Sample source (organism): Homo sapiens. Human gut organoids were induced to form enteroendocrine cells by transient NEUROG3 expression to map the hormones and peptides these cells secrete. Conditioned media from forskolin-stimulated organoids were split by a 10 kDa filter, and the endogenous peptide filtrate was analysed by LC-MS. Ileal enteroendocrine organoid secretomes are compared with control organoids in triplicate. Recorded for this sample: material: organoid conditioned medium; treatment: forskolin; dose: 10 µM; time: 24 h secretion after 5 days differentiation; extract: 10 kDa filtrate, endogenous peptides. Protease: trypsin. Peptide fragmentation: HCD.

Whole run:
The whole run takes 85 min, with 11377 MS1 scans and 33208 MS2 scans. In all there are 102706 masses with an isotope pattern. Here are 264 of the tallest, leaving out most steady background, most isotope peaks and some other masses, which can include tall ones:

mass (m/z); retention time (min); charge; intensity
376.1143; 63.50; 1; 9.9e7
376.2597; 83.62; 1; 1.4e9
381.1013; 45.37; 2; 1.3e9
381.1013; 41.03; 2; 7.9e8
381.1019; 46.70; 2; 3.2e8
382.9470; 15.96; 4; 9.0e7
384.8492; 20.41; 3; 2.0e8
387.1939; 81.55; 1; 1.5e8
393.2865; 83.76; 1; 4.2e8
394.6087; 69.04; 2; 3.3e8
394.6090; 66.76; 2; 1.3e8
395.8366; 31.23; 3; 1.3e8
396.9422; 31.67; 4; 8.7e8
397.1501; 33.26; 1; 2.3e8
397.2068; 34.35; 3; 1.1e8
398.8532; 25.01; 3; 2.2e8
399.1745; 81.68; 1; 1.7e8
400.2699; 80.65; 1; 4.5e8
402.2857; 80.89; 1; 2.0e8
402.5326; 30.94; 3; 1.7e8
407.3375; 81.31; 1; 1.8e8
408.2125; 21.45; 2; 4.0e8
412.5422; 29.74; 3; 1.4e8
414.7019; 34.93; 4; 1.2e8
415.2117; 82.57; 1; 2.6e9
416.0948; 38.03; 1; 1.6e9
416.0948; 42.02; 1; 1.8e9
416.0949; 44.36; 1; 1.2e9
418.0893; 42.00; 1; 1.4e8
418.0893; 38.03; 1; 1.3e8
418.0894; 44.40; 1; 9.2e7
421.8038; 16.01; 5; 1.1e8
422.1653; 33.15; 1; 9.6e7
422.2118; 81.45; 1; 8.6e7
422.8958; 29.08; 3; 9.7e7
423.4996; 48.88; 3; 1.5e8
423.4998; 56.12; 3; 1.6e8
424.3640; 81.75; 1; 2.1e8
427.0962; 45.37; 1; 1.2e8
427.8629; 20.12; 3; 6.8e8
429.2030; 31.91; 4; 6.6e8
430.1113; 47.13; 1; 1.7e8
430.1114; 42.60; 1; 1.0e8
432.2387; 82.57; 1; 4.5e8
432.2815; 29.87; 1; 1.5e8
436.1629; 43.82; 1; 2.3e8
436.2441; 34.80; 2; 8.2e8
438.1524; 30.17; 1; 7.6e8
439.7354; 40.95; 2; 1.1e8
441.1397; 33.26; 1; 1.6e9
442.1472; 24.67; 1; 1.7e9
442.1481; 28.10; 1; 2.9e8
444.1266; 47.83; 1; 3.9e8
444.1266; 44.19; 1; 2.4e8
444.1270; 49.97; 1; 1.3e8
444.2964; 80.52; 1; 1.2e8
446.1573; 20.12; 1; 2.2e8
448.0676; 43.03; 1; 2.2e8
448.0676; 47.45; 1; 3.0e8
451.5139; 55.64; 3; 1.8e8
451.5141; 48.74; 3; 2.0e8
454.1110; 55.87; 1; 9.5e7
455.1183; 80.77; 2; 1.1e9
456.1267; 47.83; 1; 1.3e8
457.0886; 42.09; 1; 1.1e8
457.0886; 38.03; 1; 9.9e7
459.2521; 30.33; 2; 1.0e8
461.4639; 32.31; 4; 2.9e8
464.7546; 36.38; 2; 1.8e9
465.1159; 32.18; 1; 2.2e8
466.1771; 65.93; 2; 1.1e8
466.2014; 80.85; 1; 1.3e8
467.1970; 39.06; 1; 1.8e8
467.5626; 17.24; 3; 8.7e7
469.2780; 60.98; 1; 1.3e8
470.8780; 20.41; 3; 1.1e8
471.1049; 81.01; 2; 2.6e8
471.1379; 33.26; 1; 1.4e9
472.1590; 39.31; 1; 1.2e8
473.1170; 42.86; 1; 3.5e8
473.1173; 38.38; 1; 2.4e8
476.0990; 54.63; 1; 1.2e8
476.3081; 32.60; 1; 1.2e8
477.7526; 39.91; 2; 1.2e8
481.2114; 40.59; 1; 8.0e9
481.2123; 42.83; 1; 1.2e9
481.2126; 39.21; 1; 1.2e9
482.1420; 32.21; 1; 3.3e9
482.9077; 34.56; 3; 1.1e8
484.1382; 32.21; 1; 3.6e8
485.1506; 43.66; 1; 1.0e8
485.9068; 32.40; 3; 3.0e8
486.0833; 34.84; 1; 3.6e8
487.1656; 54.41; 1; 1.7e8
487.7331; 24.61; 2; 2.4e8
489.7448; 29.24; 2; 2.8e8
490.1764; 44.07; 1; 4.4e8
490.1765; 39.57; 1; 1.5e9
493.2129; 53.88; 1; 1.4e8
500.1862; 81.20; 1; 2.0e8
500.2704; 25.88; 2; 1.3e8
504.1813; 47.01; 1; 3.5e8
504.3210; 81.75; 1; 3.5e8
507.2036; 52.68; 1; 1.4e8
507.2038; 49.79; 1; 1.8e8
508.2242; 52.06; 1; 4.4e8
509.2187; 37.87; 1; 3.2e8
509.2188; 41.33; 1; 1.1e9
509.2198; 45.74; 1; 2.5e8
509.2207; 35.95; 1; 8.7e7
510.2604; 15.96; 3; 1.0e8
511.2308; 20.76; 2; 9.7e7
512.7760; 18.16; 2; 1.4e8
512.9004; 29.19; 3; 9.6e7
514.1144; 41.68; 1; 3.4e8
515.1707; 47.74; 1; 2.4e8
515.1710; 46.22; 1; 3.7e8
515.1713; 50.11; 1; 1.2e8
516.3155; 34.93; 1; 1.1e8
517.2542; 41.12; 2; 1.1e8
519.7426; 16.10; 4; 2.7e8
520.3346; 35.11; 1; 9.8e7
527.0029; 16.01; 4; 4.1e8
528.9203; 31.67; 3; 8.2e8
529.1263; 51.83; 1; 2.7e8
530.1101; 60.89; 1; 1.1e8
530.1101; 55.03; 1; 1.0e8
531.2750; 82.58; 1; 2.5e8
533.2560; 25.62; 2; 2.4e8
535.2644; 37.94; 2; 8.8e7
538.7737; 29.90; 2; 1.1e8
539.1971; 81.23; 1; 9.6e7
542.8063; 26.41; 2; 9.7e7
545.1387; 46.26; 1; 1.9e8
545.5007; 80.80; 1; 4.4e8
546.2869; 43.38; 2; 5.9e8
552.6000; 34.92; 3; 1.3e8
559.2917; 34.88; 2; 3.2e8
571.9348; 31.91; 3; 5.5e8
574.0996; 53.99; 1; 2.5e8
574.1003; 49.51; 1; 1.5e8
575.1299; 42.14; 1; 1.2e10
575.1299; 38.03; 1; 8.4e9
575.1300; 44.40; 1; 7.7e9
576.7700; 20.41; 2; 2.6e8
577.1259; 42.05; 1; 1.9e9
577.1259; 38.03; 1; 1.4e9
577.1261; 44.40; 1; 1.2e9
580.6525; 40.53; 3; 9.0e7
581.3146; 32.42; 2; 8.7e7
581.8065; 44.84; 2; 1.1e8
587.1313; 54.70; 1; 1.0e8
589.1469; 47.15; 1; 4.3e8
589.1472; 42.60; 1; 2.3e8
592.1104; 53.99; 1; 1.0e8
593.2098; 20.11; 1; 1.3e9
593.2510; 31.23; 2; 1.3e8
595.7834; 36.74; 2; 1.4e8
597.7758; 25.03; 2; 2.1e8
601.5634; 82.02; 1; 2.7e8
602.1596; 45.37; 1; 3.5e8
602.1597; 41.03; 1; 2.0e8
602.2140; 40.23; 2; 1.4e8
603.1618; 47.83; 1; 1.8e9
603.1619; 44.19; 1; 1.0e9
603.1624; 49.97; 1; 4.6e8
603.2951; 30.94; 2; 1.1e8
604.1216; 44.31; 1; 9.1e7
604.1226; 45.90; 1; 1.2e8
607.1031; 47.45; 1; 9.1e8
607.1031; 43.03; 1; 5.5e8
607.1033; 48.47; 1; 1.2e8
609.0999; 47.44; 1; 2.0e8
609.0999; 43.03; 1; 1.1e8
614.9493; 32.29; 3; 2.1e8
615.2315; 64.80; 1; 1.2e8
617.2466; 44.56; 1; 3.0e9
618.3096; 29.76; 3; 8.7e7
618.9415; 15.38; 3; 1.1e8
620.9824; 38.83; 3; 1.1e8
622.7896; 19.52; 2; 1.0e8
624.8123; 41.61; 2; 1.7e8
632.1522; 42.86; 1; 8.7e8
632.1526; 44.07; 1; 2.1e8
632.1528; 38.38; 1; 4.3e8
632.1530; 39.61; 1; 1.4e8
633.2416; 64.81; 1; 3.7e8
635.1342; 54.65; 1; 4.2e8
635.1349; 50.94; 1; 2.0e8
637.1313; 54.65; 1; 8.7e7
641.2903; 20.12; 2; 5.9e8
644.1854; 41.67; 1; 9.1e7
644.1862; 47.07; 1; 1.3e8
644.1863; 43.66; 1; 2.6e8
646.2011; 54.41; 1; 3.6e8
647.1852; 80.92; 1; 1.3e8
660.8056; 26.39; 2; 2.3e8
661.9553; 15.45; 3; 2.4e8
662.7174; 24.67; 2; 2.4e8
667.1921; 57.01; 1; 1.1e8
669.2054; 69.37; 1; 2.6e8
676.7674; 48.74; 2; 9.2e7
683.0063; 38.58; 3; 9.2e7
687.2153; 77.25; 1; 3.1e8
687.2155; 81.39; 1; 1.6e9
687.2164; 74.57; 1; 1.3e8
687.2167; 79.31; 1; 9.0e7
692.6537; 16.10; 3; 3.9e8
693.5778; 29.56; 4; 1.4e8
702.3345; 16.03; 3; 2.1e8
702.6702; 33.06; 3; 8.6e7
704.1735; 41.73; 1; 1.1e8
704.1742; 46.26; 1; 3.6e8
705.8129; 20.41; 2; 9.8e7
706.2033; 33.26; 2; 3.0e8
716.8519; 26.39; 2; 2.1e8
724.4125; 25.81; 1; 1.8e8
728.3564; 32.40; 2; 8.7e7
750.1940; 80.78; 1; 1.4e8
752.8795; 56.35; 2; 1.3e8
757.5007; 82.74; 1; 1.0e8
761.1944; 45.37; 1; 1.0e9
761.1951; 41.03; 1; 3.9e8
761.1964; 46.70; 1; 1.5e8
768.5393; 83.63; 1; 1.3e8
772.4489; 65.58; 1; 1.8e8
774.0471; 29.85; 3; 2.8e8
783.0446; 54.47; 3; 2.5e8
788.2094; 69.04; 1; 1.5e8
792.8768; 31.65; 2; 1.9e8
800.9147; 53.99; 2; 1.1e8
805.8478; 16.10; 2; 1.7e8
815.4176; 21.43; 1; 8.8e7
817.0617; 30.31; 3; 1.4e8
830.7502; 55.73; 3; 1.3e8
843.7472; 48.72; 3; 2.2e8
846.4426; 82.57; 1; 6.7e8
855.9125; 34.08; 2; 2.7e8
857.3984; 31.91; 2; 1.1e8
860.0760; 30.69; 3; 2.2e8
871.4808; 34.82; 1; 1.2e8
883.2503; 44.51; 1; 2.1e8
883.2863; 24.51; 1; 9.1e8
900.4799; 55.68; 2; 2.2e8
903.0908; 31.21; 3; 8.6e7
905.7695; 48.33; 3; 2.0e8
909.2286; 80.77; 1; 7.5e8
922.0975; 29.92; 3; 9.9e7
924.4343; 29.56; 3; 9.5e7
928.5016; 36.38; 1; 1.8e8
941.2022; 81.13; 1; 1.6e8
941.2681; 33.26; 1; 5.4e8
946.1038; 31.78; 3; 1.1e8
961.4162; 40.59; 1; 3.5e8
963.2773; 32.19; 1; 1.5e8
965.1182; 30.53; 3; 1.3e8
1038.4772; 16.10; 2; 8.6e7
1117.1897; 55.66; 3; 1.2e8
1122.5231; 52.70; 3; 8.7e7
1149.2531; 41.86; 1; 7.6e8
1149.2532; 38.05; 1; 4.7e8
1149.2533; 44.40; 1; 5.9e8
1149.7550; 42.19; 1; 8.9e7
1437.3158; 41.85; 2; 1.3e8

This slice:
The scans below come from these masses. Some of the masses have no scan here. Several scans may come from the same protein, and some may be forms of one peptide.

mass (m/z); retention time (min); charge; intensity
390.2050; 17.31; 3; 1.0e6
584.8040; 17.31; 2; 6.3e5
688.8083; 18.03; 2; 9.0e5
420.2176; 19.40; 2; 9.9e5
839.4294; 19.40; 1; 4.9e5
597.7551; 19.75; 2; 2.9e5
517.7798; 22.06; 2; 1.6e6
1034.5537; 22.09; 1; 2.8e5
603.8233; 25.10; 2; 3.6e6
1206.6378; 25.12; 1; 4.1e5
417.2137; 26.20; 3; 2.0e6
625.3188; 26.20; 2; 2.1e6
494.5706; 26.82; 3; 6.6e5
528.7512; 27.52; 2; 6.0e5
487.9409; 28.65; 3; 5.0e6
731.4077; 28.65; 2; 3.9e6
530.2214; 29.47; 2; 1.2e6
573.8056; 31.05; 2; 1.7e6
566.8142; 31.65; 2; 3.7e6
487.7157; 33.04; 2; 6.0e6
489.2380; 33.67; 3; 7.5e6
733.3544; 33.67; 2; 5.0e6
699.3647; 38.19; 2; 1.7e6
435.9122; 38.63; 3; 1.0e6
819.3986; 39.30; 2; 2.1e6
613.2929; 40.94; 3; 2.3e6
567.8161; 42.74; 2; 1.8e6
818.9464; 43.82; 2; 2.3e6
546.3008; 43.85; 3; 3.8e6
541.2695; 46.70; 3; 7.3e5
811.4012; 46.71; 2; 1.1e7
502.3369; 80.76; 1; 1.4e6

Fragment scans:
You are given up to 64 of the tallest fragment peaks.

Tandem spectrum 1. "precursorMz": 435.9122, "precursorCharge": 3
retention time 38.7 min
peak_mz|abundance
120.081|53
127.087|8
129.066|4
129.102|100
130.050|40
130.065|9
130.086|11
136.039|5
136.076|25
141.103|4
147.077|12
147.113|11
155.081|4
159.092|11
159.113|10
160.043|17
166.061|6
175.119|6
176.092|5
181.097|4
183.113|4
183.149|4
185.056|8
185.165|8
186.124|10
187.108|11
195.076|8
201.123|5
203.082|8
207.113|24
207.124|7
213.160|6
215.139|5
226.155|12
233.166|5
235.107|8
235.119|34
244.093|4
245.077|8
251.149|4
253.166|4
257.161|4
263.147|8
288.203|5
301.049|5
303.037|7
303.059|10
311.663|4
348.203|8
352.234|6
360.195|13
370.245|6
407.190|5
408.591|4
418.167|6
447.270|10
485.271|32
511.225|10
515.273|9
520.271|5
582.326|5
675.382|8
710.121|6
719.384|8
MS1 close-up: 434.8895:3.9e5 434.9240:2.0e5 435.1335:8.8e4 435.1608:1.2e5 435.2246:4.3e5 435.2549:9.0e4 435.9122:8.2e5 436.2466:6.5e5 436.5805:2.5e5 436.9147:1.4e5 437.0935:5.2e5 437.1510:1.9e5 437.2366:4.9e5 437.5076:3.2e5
Peptide call: AGKLDPHLVLDQ
Confidence: 99%
Interpreted peaks:
b3-18^2+: 120.081
b2: 129.066
y1-17: 130.050
y1: 147.077
y2-18: 244.093
y2-17: 245.077
b3: 257.161
int. PHL: 348.203
b4-18: 352.234
b7^2+: 360.195
b4: 370.245
int. PHLV: 447.270
b5: 485.271
b6: 582.326
int. PHLVLD: 675.382
b7: 719.384

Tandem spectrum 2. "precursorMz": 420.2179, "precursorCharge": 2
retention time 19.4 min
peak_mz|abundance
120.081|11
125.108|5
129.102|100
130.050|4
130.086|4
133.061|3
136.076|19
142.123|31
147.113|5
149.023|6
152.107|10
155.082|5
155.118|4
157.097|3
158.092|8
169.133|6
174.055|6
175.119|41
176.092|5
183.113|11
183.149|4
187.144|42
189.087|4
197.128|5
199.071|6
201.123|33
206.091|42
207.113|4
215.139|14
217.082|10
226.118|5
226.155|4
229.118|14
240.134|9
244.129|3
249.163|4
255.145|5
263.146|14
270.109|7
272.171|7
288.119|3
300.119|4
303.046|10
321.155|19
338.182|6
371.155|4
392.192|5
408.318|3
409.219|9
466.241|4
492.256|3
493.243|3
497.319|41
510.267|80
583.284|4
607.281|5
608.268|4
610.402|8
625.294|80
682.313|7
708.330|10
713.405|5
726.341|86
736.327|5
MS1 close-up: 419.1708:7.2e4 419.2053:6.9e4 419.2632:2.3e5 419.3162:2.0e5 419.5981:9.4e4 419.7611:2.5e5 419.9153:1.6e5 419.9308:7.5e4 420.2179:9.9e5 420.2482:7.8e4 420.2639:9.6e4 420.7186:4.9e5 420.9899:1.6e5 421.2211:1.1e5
Peptide call: ITDTAYR
Confidence: 99%
Interpreted peaks:
imm(Y): 136.076
y1-17: 158.092
y1: 175.119
a2: 187.144
int. TD-28: 189.087
b2-18: 197.128
int. TD-18: 199.071
b2: 215.139
int. TD: 217.082
int. DTA-18: 270.109
int. DTA: 288.119
y2-17: 321.155
y2: 338.182
y3-17: 392.192
y3: 409.219
y4-18: 492.256
y4-17: 493.243
y4: 510.267
y5-18: 607.281
y5-17: 608.268
y5: 625.294
y6-18: 708.330
y6: 726.341

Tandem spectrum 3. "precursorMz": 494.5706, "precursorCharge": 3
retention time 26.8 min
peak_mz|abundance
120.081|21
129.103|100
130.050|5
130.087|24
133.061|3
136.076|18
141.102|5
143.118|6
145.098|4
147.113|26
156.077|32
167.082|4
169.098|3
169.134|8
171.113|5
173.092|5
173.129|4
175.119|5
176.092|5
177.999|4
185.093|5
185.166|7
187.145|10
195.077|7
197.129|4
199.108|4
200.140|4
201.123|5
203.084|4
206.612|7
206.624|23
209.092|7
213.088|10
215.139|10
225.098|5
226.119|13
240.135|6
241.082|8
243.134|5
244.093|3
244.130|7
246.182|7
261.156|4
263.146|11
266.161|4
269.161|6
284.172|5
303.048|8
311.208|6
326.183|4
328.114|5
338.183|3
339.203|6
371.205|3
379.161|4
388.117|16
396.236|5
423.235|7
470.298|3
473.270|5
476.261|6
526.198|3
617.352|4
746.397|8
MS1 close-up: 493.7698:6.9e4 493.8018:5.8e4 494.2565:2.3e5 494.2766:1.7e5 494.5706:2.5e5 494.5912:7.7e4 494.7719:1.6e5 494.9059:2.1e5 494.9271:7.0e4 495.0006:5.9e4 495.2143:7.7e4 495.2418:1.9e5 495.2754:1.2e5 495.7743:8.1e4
Peptide call: EEM[Oxidation]MAKEEELVK
Confidence: 80%
Interpreted peaks:
y1-18: 129.103
y1-17: 130.087
y1: 147.113
b2-18: 241.082
y2: 246.182
b3-18: 388.117
y4-18: 470.298
y8^2+: 473.270
y5: 617.352
y6: 746.397

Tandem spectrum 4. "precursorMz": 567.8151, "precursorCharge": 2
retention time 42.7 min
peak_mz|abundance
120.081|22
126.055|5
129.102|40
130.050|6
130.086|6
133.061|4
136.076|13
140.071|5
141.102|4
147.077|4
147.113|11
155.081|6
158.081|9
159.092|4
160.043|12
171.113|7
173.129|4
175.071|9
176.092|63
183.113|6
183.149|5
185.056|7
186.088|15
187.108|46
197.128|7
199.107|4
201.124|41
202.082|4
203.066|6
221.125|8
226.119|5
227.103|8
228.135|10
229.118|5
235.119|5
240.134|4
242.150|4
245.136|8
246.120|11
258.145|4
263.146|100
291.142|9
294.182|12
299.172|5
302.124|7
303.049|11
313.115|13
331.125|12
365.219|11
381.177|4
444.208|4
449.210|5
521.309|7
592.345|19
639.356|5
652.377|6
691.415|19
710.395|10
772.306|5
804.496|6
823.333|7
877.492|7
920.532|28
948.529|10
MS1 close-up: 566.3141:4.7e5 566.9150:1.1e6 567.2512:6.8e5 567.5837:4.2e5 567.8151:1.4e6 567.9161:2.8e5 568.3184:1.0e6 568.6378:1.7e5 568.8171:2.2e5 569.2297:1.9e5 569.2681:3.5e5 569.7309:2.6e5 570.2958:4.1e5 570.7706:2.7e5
Peptide call: DSQLVAGVAFK
Confidence: 99%
Interpreted peaks:
imm(F): 120.081
y1-18: 129.102
y1-17: 130.086
y1: 147.113
a2: 175.071
b2-18: 185.056
b2: 203.066
int. VAG: 228.135
y2: 294.182
int. AGVA: 299.172
b3-18: 313.115
b3: 331.125
y3: 365.219
b4: 444.208
y5: 521.309
y6: 592.345
y7: 691.415
y8: 804.496

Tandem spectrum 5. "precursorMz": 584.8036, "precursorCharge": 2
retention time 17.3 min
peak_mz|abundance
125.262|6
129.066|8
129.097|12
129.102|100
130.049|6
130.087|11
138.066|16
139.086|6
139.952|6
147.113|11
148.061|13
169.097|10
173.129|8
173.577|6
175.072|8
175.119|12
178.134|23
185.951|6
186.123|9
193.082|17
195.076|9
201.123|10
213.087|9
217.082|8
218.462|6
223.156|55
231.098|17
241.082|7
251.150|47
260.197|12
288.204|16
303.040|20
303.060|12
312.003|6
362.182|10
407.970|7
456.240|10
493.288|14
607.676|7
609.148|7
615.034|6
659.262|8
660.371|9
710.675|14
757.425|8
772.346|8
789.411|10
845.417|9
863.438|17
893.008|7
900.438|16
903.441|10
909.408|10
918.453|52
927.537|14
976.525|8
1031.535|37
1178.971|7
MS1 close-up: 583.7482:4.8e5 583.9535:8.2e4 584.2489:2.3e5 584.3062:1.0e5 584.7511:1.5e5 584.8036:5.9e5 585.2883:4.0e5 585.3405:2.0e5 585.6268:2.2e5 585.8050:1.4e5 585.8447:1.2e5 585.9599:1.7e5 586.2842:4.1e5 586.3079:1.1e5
Peptide call: HLEEERDLK
Confidence: 99%
Interpreted peaks:
y1-18: 129.102
y1-17: 130.087
y1: 147.113
a2: 223.156
b2: 251.150
y2: 260.197
b3-18: 362.182
y5: 660.371
y6: 789.411
y7-18: 900.438
b7: 909.408
y7: 918.453
y8: 1031.535

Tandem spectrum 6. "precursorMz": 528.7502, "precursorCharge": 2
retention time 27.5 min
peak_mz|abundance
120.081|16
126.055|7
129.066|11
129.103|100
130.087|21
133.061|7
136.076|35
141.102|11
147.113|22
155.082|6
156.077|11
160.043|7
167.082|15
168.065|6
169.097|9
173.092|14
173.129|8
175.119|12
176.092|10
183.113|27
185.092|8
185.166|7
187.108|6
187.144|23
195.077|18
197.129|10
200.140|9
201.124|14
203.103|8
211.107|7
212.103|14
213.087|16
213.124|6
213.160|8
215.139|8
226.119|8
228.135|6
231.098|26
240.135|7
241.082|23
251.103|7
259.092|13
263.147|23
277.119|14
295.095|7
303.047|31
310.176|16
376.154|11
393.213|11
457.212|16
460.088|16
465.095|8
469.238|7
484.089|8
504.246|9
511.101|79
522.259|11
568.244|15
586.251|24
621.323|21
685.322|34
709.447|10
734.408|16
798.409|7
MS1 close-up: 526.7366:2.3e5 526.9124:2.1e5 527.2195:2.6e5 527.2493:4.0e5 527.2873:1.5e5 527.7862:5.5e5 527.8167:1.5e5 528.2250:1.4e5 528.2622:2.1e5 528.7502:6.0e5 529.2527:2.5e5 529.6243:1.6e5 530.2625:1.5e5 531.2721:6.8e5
Peptide call: EEIVEM[Oxidation]YK
Confidence: 99%
Interpreted peaks:
y1-18: 129.103
y1-17: 130.087
imm(Y): 136.076
y1: 147.113
a2: 231.098
b2-18: 241.082
b2: 259.092
y2: 310.176
int. VEM[Oxidation]: 376.154
y3-64: 393.213
y3: 457.212
y4-64: 522.259
y4-18: 568.244
y4: 586.251
y5-64: 621.323
y5: 685.322
y6-64: 734.408
y6: 798.409

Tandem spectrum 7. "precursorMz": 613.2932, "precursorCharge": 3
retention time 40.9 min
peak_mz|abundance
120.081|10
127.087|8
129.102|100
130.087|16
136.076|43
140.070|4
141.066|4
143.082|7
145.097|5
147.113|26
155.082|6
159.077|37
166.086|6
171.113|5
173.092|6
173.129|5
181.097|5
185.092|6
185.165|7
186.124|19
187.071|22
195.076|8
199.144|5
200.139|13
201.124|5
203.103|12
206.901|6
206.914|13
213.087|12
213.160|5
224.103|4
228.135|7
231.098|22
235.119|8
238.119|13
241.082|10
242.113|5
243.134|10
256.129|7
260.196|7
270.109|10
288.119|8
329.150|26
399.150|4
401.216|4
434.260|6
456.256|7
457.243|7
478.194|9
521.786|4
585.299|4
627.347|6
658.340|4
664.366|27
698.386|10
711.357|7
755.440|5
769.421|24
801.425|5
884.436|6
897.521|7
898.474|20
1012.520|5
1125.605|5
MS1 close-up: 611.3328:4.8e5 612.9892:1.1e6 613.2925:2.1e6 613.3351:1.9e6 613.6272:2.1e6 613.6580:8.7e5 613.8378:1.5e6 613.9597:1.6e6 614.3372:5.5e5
Peptide call: DATETADAMNREVSSLK
Confidence: 90%
Interpreted peaks:
y1-18: 129.102
y1-17: 130.087
y1: 147.113
a2: 159.077
b2: 187.071
y2: 260.196
b3-18: 270.109
b3: 288.119
b4-18: 399.150
y4: 434.260
y13^2+: 711.357

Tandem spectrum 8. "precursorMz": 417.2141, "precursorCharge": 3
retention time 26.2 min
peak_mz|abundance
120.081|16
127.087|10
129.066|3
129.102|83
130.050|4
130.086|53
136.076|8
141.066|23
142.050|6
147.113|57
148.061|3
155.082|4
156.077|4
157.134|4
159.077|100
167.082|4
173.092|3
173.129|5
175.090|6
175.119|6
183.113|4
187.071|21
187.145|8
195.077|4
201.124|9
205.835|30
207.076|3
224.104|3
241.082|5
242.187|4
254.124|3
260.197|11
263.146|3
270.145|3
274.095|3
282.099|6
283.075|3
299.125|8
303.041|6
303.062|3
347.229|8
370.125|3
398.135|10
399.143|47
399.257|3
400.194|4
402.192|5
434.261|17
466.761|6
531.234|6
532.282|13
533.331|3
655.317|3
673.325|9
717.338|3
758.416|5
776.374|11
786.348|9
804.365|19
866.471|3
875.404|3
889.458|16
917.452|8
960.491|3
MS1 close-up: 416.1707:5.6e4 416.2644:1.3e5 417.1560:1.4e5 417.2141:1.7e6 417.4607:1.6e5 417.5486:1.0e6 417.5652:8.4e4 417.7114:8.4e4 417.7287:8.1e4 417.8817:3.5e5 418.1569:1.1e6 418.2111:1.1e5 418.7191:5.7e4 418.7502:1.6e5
Compared with scan 7, this peptide measures about 588.24 Da lighter. Recurring here: scan 7's b2, y1, y2 and y4.
Peptide call: DAMNREVSSLK
Confidence: 99%
Interpreted peaks:
y1-18: 129.102
y1-17: 130.086
y1: 147.113
a2: 159.077
b2: 187.071
y2-18: 242.187
y2: 260.197
y3: 347.229
int. NRE: 400.194
int. MNR: 402.192
y4: 434.261
y8^2+: 466.761
int. MNRE: 531.234
y9^2+: 532.282
y5: 533.331

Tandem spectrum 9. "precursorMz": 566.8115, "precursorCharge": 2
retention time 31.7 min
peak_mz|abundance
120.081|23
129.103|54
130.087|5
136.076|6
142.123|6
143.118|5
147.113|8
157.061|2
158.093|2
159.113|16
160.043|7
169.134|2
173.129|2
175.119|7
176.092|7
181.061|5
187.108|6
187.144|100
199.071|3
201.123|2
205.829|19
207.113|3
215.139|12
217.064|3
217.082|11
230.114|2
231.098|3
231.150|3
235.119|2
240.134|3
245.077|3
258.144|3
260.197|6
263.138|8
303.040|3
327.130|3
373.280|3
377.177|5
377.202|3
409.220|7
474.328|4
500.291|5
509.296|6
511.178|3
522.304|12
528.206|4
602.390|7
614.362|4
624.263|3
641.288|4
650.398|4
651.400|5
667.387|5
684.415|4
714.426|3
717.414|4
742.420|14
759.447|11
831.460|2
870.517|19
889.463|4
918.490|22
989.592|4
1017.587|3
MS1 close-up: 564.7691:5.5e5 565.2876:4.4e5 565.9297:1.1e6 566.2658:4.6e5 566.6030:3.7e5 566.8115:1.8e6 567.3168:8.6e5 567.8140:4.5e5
Peptide call: TISNDGATILK
Confidence: 90%
Interpreted peaks:
y1-18: 129.103
y1-17: 130.087
y1: 147.113
a2: 187.144
b2: 215.139
int. GAT: 230.114
y2: 260.197
y3: 373.280
y4: 474.328
y6: 602.390
b7-18: 641.288
y7: 717.414
y8: 831.460
y9: 918.490

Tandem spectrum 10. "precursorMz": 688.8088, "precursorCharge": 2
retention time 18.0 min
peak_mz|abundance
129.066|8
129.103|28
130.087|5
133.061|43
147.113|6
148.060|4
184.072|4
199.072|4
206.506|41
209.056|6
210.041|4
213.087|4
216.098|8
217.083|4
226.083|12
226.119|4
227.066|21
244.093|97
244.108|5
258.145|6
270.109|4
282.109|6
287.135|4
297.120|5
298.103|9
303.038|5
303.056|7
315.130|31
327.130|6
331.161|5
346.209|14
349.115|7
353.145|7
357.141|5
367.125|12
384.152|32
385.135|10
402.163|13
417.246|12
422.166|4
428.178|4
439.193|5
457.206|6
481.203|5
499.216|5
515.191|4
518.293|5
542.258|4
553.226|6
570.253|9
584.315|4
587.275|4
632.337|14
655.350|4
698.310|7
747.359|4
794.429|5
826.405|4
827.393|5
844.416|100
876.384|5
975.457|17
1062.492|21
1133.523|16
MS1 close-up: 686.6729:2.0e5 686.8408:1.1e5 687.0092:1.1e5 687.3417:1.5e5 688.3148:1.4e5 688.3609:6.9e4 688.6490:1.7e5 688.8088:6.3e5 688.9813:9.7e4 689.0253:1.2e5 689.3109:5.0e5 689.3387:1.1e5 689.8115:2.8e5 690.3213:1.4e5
Peptide call: DQASMPDNTAAQK
Confidence: 99%
Interpreted peaks:
y1-18: 129.103
y1-17: 130.087
y1: 147.113
int. PD: 213.087
a2: 216.098
b2-18: 226.083
b2-17: 227.066
b2: 244.093
y2-17: 258.145
a3: 287.135
b3-18: 297.120
b3-17: 298.103
b3: 315.130
int. PDN: 327.130
y3: 346.209
b4-18: 384.152
b4-17: 385.135
b4: 402.163
y4: 417.246
int. PDNT: 428.178
int. PDNTA: 499.216
b5-18: 515.191
y5: 518.293
int. PDNTAA: 570.253
y6: 632.337
y7: 747.359
y8-18: 826.405
y8-17: 827.393
y8: 844.416
y9: 975.457
y10: 1062.492
y11: 1133.523

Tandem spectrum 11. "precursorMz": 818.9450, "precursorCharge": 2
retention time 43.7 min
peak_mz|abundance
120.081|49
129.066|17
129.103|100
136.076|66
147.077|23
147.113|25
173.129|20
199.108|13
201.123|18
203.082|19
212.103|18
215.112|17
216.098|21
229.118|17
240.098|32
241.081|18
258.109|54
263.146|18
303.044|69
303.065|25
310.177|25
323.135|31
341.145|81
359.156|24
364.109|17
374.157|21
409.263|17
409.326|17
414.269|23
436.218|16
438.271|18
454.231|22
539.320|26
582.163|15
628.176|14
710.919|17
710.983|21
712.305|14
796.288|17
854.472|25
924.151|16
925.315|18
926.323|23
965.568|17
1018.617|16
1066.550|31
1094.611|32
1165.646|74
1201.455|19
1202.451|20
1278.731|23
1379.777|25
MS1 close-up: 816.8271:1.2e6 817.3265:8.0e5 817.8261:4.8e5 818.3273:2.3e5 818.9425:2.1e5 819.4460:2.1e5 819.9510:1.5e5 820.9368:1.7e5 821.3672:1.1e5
Peptide call: EQTIAEDLVVTKYK
Confidence: 99%
Interpreted peaks:
y1-18: 129.103
imm(Y): 136.076
y1: 147.113
b2-18: 240.098
b2-17: 241.081
b2: 258.109
y2: 310.177
b3-18: 341.145
b3: 359.156
y3: 438.271
b4-18: 454.231
y4: 539.320
y8: 965.568
y9: 1094.611
y10: 1165.646
y11: 1278.731
y12: 1379.777

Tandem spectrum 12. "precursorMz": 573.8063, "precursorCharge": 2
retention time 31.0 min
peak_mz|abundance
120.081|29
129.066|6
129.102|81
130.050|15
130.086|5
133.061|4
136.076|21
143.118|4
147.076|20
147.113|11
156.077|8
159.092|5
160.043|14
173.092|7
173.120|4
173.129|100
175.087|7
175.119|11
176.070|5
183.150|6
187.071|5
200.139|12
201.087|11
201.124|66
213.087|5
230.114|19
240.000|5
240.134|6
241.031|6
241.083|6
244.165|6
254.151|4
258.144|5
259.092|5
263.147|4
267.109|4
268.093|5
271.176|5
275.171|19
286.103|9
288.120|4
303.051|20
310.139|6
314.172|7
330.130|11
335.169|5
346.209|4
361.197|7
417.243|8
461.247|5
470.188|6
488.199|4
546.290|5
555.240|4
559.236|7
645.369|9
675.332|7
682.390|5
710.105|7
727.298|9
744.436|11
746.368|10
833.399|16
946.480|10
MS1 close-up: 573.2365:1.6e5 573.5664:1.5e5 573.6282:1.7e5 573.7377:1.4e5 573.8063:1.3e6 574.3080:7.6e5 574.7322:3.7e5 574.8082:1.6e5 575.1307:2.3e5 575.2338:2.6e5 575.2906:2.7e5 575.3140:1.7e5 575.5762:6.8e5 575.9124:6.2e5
Peptide call: SLLSAEEAAKQ
Confidence: 99%
Interpreted peaks:
y1-18: 129.066
y1-17: 130.050
y1: 147.076
a2: 173.129
b2: 201.124
y2-17: 258.144
int. AAK: 271.176
y2: 275.171
int. SAE: 288.120
int. AEE: 330.130
y3: 346.209
y4: 417.243
y5: 546.290
y6: 675.332
y7: 746.368
y8: 833.399
y9: 946.480

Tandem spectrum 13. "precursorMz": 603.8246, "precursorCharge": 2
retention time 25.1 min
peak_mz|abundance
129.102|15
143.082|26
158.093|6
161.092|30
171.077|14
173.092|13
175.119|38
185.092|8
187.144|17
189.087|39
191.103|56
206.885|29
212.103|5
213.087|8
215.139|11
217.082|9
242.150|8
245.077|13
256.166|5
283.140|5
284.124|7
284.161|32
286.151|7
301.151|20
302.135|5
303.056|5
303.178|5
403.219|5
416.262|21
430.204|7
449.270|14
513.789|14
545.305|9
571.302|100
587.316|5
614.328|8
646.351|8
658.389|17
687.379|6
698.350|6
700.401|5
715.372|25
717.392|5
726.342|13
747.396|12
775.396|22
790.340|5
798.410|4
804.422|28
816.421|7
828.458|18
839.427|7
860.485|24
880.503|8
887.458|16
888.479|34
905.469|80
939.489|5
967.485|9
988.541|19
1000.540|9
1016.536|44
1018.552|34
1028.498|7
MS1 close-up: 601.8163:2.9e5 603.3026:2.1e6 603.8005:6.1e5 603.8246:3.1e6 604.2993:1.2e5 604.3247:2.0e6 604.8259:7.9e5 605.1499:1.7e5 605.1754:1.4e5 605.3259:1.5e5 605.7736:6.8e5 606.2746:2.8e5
Peptide call: STITSREIQTA
Confidence: 99%
Interpreted peaks:
a2: 161.092
b2-18: 171.077
y2-18: 173.092
int. TI-28: 187.144
b2: 189.087
y2: 191.103
int. TI: 215.139
int. IQ: 242.150
b3-18: 284.161
int. RE: 286.151
y3-18: 301.151
y3-17: 302.135
b4: 403.219
b6: 646.351
y6: 717.392
a7: 747.396
b7: 775.396
y7: 804.422
a8: 860.485
y8-18: 887.458
b8: 888.479
y8: 905.469
a9: 988.541
y9-18: 1000.540
b9: 1016.536
y9: 1018.552

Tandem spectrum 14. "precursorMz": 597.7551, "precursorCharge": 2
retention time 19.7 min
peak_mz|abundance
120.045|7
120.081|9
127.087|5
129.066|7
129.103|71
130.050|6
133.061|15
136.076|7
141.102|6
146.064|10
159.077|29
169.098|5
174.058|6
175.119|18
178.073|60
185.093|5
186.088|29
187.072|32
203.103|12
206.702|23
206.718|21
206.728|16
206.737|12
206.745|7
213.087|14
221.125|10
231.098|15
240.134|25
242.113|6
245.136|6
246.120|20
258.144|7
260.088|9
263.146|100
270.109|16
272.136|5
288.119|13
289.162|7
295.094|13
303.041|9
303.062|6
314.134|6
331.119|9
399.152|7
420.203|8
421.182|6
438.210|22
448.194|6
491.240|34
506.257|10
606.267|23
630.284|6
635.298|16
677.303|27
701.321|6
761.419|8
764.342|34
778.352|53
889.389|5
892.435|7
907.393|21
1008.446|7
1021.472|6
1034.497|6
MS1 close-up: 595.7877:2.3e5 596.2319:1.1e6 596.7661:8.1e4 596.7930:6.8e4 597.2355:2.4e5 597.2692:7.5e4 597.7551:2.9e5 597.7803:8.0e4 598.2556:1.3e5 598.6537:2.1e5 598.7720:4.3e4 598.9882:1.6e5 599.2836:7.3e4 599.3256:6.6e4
Peptide call: DATETADAMNR
Confidence: 90%
Interpreted peaks:
a2: 159.077
y1: 175.119
b2: 187.072
b3-18: 270.109
y2-17: 272.136
b3: 288.119
y2: 289.162
b4-18: 399.152
y3: 420.203
y4: 491.240
y5: 606.267
y6: 677.303
y7: 778.352
y8-18: 889.389
y8: 907.393
y9: 1008.446

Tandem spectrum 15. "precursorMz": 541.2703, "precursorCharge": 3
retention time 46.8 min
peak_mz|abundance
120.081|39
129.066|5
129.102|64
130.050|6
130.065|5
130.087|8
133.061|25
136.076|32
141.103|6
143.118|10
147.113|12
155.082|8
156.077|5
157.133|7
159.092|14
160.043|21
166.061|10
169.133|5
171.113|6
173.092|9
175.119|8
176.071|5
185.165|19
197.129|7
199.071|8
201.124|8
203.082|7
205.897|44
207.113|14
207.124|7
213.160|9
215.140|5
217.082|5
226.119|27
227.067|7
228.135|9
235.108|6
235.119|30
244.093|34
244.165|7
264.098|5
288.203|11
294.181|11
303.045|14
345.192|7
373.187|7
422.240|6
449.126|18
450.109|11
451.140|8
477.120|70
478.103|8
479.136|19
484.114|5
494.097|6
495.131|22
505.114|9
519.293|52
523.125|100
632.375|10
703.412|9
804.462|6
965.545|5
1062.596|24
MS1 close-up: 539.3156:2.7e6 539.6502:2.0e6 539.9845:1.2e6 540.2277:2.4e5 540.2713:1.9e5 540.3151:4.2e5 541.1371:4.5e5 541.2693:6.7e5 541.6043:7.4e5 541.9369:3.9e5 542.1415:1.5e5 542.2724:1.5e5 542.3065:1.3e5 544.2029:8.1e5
Peptide call: DQVAGMSETALPGAFK
Confidence: 99%
Interpreted peaks:
imm(F): 120.081
y1-18: 129.102
y1-17: 130.087
y1: 147.113
b2-17: 227.067
b2: 244.093
y2: 294.181
y4: 422.240
y5: 519.293
y6: 632.375
y7: 703.412
y8: 804.462

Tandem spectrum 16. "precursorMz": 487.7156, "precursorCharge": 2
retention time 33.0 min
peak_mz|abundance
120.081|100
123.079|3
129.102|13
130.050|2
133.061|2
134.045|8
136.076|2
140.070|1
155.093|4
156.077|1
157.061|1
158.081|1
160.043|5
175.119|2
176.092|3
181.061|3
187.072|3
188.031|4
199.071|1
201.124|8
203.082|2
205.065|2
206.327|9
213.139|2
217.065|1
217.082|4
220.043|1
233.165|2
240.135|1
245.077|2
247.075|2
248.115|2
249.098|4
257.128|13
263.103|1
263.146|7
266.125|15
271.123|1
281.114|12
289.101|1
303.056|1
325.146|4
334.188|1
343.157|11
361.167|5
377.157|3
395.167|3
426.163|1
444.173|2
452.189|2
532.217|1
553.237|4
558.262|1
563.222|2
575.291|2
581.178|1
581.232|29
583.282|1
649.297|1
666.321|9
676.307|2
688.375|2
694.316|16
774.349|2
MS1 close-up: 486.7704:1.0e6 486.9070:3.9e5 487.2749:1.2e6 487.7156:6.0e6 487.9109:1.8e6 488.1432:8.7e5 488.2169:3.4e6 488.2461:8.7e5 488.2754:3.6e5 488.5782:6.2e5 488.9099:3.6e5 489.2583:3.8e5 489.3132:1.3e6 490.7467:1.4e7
Peptide call: HQEGEIFD
Confidence: 99%
Interpreted peaks:
imm(F): 120.081
y1: 134.045
int. EG: 187.072
b2-18: 248.115
b2-17: 249.098
y2-18: 263.103
b2: 266.125
y2: 281.114
b3-18: 377.157
b3: 395.167
int. QEGE: 444.173
b4: 452.189
a5: 553.237
b5-18: 563.222
b5: 581.232
a6: 666.321
b6-18: 676.307
b6: 694.316

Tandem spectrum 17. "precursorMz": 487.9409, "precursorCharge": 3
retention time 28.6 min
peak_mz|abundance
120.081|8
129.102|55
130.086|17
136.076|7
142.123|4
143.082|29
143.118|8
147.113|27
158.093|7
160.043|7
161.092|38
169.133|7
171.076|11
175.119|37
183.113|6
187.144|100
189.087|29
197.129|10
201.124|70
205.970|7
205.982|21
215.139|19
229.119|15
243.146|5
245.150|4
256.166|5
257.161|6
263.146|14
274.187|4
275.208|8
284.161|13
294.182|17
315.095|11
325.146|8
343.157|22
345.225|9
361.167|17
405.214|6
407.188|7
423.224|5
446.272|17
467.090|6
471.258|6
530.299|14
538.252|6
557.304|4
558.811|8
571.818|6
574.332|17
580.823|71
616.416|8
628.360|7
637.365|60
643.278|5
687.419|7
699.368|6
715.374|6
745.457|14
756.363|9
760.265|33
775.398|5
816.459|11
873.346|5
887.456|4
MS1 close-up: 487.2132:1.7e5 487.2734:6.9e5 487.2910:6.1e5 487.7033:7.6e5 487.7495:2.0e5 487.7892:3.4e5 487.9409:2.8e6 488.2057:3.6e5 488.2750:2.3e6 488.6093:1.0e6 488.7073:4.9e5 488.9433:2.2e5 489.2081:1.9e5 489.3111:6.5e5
Against scan 13, the neutral mass is about 255.17 Da heavier. The peaks in common include scan 13's b2 and b7. Moved by the same mass: that scan's y2 to 446.272 (y4 here).
Peptide call: STITSREIQTAVR
Confidence: 99%
Interpreted peaks:
y1-17: 158.093
a2: 161.092
b2-18: 171.076
y1: 175.119
b2: 189.087
y2-17: 257.161
y2: 274.187
b3-18: 284.161
y3: 345.225
y4: 446.272
y9^2+: 530.299
y5-17: 557.304
y10-18^2+: 571.818
y5: 574.332
y10^2+: 580.823
y11-18^2+: 628.360
y11^2+: 637.365
y6: 687.419
b7: 775.398
y7: 816.459

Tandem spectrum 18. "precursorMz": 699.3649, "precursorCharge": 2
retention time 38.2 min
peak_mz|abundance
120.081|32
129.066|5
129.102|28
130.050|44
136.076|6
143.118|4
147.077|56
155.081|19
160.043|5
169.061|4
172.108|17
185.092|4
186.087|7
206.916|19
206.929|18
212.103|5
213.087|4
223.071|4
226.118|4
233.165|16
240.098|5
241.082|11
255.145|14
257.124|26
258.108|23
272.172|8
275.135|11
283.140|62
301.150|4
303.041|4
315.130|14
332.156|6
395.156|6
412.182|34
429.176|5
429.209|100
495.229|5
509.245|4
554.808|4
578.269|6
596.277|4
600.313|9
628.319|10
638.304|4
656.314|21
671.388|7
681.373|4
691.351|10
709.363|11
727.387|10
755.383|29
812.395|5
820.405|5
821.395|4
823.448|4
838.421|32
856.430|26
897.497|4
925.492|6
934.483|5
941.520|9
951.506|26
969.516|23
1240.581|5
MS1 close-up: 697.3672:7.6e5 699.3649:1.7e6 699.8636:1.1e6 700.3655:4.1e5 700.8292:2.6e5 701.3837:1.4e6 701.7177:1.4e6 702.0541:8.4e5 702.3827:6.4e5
Peptide call: FLSNGHVTIPGQQ
Confidence: 99%
Interpreted peaks:
imm(F): 120.081
y1-18: 129.066
y1-17: 130.050
y1: 147.077
int. PG: 155.081
int. GQ: 186.087
a2: 233.165
y2-18: 257.124
y2-17: 258.108
y2: 275.135
int. PGQ: 283.140
y3-17: 315.130
y3: 332.156
y4-17: 412.182
y4: 429.209
a6: 628.319
b6-18: 638.304
b6: 656.314
a7: 727.387
b7: 755.383
b8-18: 838.421
b8: 856.430
a9: 941.520
b9-18: 951.506
b9: 969.516

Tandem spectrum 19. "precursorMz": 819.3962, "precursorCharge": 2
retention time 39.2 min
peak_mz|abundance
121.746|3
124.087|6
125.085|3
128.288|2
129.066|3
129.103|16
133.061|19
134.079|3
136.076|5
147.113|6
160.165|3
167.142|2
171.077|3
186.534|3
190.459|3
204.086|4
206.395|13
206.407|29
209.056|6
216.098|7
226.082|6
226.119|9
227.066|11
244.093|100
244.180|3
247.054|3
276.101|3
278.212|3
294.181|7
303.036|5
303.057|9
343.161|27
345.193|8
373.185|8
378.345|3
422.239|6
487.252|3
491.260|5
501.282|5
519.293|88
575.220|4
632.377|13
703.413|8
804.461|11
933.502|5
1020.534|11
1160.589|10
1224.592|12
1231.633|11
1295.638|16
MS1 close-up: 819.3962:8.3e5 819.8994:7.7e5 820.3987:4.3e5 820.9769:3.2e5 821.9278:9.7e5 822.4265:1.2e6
Compared with scan 15, the neutral mass is about 15.99 Da heavier. The peaks in common include scan 15's b2, y1, y2, y4, y5, y6, y7 and y8.
Peptide call: DQVAGM[Oxidation]SETALPGAFK
Confidence: 99%
Interpreted peaks:
int. AG: 129.066
y1-18: 129.103
y1: 147.113
a2: 216.098
b2-18: 226.082
int. PGA: 226.119
b2-17: 227.066
b2: 244.093
int. AGM[Oxidation]: 276.101
y2: 294.181
b3: 343.161
int. PGAF: 373.185
y4: 422.239
y5: 519.293
y6: 632.377
y7: 703.413
y8: 804.461
y9: 933.502
y10: 1020.534
y12-64: 1160.589
y12: 1224.592
y13-64: 1231.633
y13: 1295.638

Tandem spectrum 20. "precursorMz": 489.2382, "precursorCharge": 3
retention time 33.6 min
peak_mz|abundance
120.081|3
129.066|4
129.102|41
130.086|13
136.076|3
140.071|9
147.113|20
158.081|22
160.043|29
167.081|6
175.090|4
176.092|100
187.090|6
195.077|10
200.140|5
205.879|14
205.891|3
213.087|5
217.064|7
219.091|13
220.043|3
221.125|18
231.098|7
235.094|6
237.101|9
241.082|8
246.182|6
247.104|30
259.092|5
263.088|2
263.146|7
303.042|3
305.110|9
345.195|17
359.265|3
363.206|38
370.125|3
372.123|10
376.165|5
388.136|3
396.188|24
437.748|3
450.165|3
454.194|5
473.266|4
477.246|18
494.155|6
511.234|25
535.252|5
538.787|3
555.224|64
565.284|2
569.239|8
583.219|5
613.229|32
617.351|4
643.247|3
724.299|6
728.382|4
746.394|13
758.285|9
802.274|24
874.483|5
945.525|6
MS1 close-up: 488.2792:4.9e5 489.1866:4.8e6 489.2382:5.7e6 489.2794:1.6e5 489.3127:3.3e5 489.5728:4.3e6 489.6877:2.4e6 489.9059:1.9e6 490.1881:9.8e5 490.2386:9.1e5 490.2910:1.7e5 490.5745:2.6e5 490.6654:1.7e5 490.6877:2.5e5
Peptide call: EEMMAKEEELVK
Confidence: 90%
Interpreted peaks:
y1-18: 129.102
y1-17: 130.086
y1: 147.113
a2: 231.098
b2-18: 241.082
y2: 246.182
b2: 259.092
y3: 359.265
b3-18: 372.123
y7^2+: 437.748
y8^2+: 473.266
y9^2+: 538.787
y5: 617.351
y6-18: 728.382
y6: 746.394
y7: 874.483
y8: 945.525

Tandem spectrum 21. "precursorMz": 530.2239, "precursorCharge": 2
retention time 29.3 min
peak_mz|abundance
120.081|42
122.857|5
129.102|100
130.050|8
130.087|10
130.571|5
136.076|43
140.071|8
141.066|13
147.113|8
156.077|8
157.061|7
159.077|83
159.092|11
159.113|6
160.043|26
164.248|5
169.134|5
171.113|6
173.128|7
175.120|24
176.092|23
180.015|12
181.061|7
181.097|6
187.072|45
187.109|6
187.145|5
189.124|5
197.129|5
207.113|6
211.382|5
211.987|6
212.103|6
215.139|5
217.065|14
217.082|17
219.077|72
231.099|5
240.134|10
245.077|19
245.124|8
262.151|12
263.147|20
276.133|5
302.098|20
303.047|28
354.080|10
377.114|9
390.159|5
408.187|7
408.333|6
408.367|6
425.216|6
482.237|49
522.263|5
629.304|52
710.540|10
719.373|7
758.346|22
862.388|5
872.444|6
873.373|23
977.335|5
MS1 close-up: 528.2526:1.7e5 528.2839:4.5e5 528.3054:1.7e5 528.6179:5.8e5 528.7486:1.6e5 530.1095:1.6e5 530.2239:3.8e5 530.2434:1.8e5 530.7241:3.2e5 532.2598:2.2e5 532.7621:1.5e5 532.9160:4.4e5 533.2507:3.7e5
Peptide call: DADEFGYSR
Confidence: 99%
Interpreted peaks:
imm(F): 120.081
imm(Y): 136.076
a2: 159.077
y1: 175.120
b2: 187.072
int. DE-28: 217.082
int. DE: 245.077
y2-17: 245.124
y2: 262.151
b3: 302.098
y3-17: 408.187
y3: 425.216
y4: 482.237
y5: 629.304
y6: 758.346
y7: 873.373

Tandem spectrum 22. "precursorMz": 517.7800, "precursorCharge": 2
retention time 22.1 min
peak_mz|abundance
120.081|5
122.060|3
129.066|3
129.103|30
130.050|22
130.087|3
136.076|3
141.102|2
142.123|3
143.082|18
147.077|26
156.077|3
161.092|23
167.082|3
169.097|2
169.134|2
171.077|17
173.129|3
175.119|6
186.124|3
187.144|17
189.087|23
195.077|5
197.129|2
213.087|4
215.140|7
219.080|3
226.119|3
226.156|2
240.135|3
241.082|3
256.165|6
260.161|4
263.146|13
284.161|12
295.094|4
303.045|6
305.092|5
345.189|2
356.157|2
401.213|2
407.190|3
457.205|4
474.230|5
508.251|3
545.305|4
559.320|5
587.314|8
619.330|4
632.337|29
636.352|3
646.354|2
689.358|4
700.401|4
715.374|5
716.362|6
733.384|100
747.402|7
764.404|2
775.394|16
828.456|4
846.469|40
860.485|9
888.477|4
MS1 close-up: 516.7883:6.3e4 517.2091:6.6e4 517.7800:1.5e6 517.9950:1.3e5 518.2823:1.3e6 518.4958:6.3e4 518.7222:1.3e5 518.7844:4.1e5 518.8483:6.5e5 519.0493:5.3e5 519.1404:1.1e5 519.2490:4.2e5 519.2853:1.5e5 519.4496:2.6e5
Relative to scan 13, this peptide measures about 172.09 Da lighter. Recurring here: that scan's b2, b6, b7 and b8. Moved by the same mass: scan 13's y6 to 545.305 (y4 here), y7 to 632.337 (y5 here), y8 to 733.384 (y6 here), y9 to 846.469 (y7 here).
Peptide call: STITSREIQ
Confidence: 99%
Interpreted peaks:
y1-18: 129.066
y1-17: 130.050
y1: 147.077
a2: 161.092
b2-18: 171.077
int. TI-28: 187.144
b2: 189.087
int. TI-18: 197.129
int. TI: 215.140
y2: 260.161
b3-18: 284.161
int. TSR: 345.189
int. TSRE: 474.230
y4: 545.305
y5: 632.337
b6: 646.354
y6-18: 715.374
y6-17: 716.362
y6: 733.384
a7: 747.402
b7: 775.394
y7-18: 828.456
y7: 846.469
a8: 860.485
b8: 888.477

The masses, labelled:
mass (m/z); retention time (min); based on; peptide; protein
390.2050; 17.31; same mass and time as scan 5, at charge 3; HLEEERDLK; MYH9 (or a close relative)
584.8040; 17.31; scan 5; HLEEERDLK; MYH9 (or a close relative)
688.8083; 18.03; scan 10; DQASMPDNTAAQK; MYH9 (or a close relative)
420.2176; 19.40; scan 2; ITDTAYR; MYH9
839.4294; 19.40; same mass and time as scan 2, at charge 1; ITDTAYR; MYH9
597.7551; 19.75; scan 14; DATETADAMNR; MYH9
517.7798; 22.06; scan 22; STITSREIQ; H2BC9 (or a close relative)
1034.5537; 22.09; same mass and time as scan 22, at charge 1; STITSREIQ; H2BC9 (or a close relative)
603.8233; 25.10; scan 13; STITSREIQTA; H2BC9 (or a close relative)
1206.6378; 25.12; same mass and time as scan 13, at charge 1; STITSREIQTA; H2BC9 (or a close relative)
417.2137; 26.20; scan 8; DAMNREVSSLK; MYH9
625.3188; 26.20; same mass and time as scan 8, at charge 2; DAMNREVSSLK; MYH9
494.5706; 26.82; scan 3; EEM[Oxidation]MAKEEELVK (uncertain); MYH9, if the peptide is right
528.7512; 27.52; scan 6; EEIVEM[Oxidation]YK; MYH9
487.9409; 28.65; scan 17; STITSREIQTAVR; H2BC9 (or a close relative)
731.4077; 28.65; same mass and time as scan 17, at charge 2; STITSREIQTAVR; H2BC9 (or a close relative)
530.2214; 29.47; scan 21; DADEFGYSR; SND1
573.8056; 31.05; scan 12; SLLSAEEAAKQ; SND1
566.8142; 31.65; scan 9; TISNDGATILK; CCT7
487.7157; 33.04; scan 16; HQEGEIFD; RPL6
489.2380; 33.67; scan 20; EEMMAKEEELVK; MYH9
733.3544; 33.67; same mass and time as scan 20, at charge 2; EEMMAKEEELVK; MYH9
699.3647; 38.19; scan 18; FLSNGHVTIPGQQ; MYH9
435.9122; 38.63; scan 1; AGKLDPHLVLDQ; MYH9 (or a close relative)
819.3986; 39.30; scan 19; DQVAGM[Oxidation]SETALPGAFK; MYH9
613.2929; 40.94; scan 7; DATETADAMNREVSSLK; MYH9
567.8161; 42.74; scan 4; DSQLVAGVAFK; CCT7
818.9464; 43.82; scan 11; EQTIAEDLVVTKYK; PA2G4
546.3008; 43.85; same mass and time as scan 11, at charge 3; EQTIAEDLVVTKYK; PA2G4
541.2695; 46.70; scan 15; DQVAGMSETALPGAFK; MYH9
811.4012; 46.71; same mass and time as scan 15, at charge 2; DQVAGMSETALPGAFK; MYH9
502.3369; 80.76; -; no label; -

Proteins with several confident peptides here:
- Scans 1, 2, 5, 6, 7, 8, 10, 14, 15, 18, 19 and 20: 11 peptides of Myosin-9 (MYH9, P35579). These scans cover residues 132-139, 153-159, 302-314, 361-373, 622-637, 680-691, 770-778, 845-856 and 1902-1918 of its 1960 residues. 3 of the peptides could also come from a close relative. Scan 3 may belong here too.
- Scans 4 and 9: 2 peptides of T-complex protein 1 subunit eta (CCT7, Q99832). These scans cover residues 57-67 and 207-217 of its 543 residues.
- Scans 12 and 21: 2 peptides of Staphylococcal nuclease domain-containing protein 1 (SND1, Q7KZF4). These scans cover residues 642-652 and 902-910 of its 910 residues.
- Scans 13, 17 and 22: 3 peptides of Histone H2B type 1-H (H2BC9, Q93079). These scans cover residues 88-100 of its 126 residues. Each could also come from a close relative.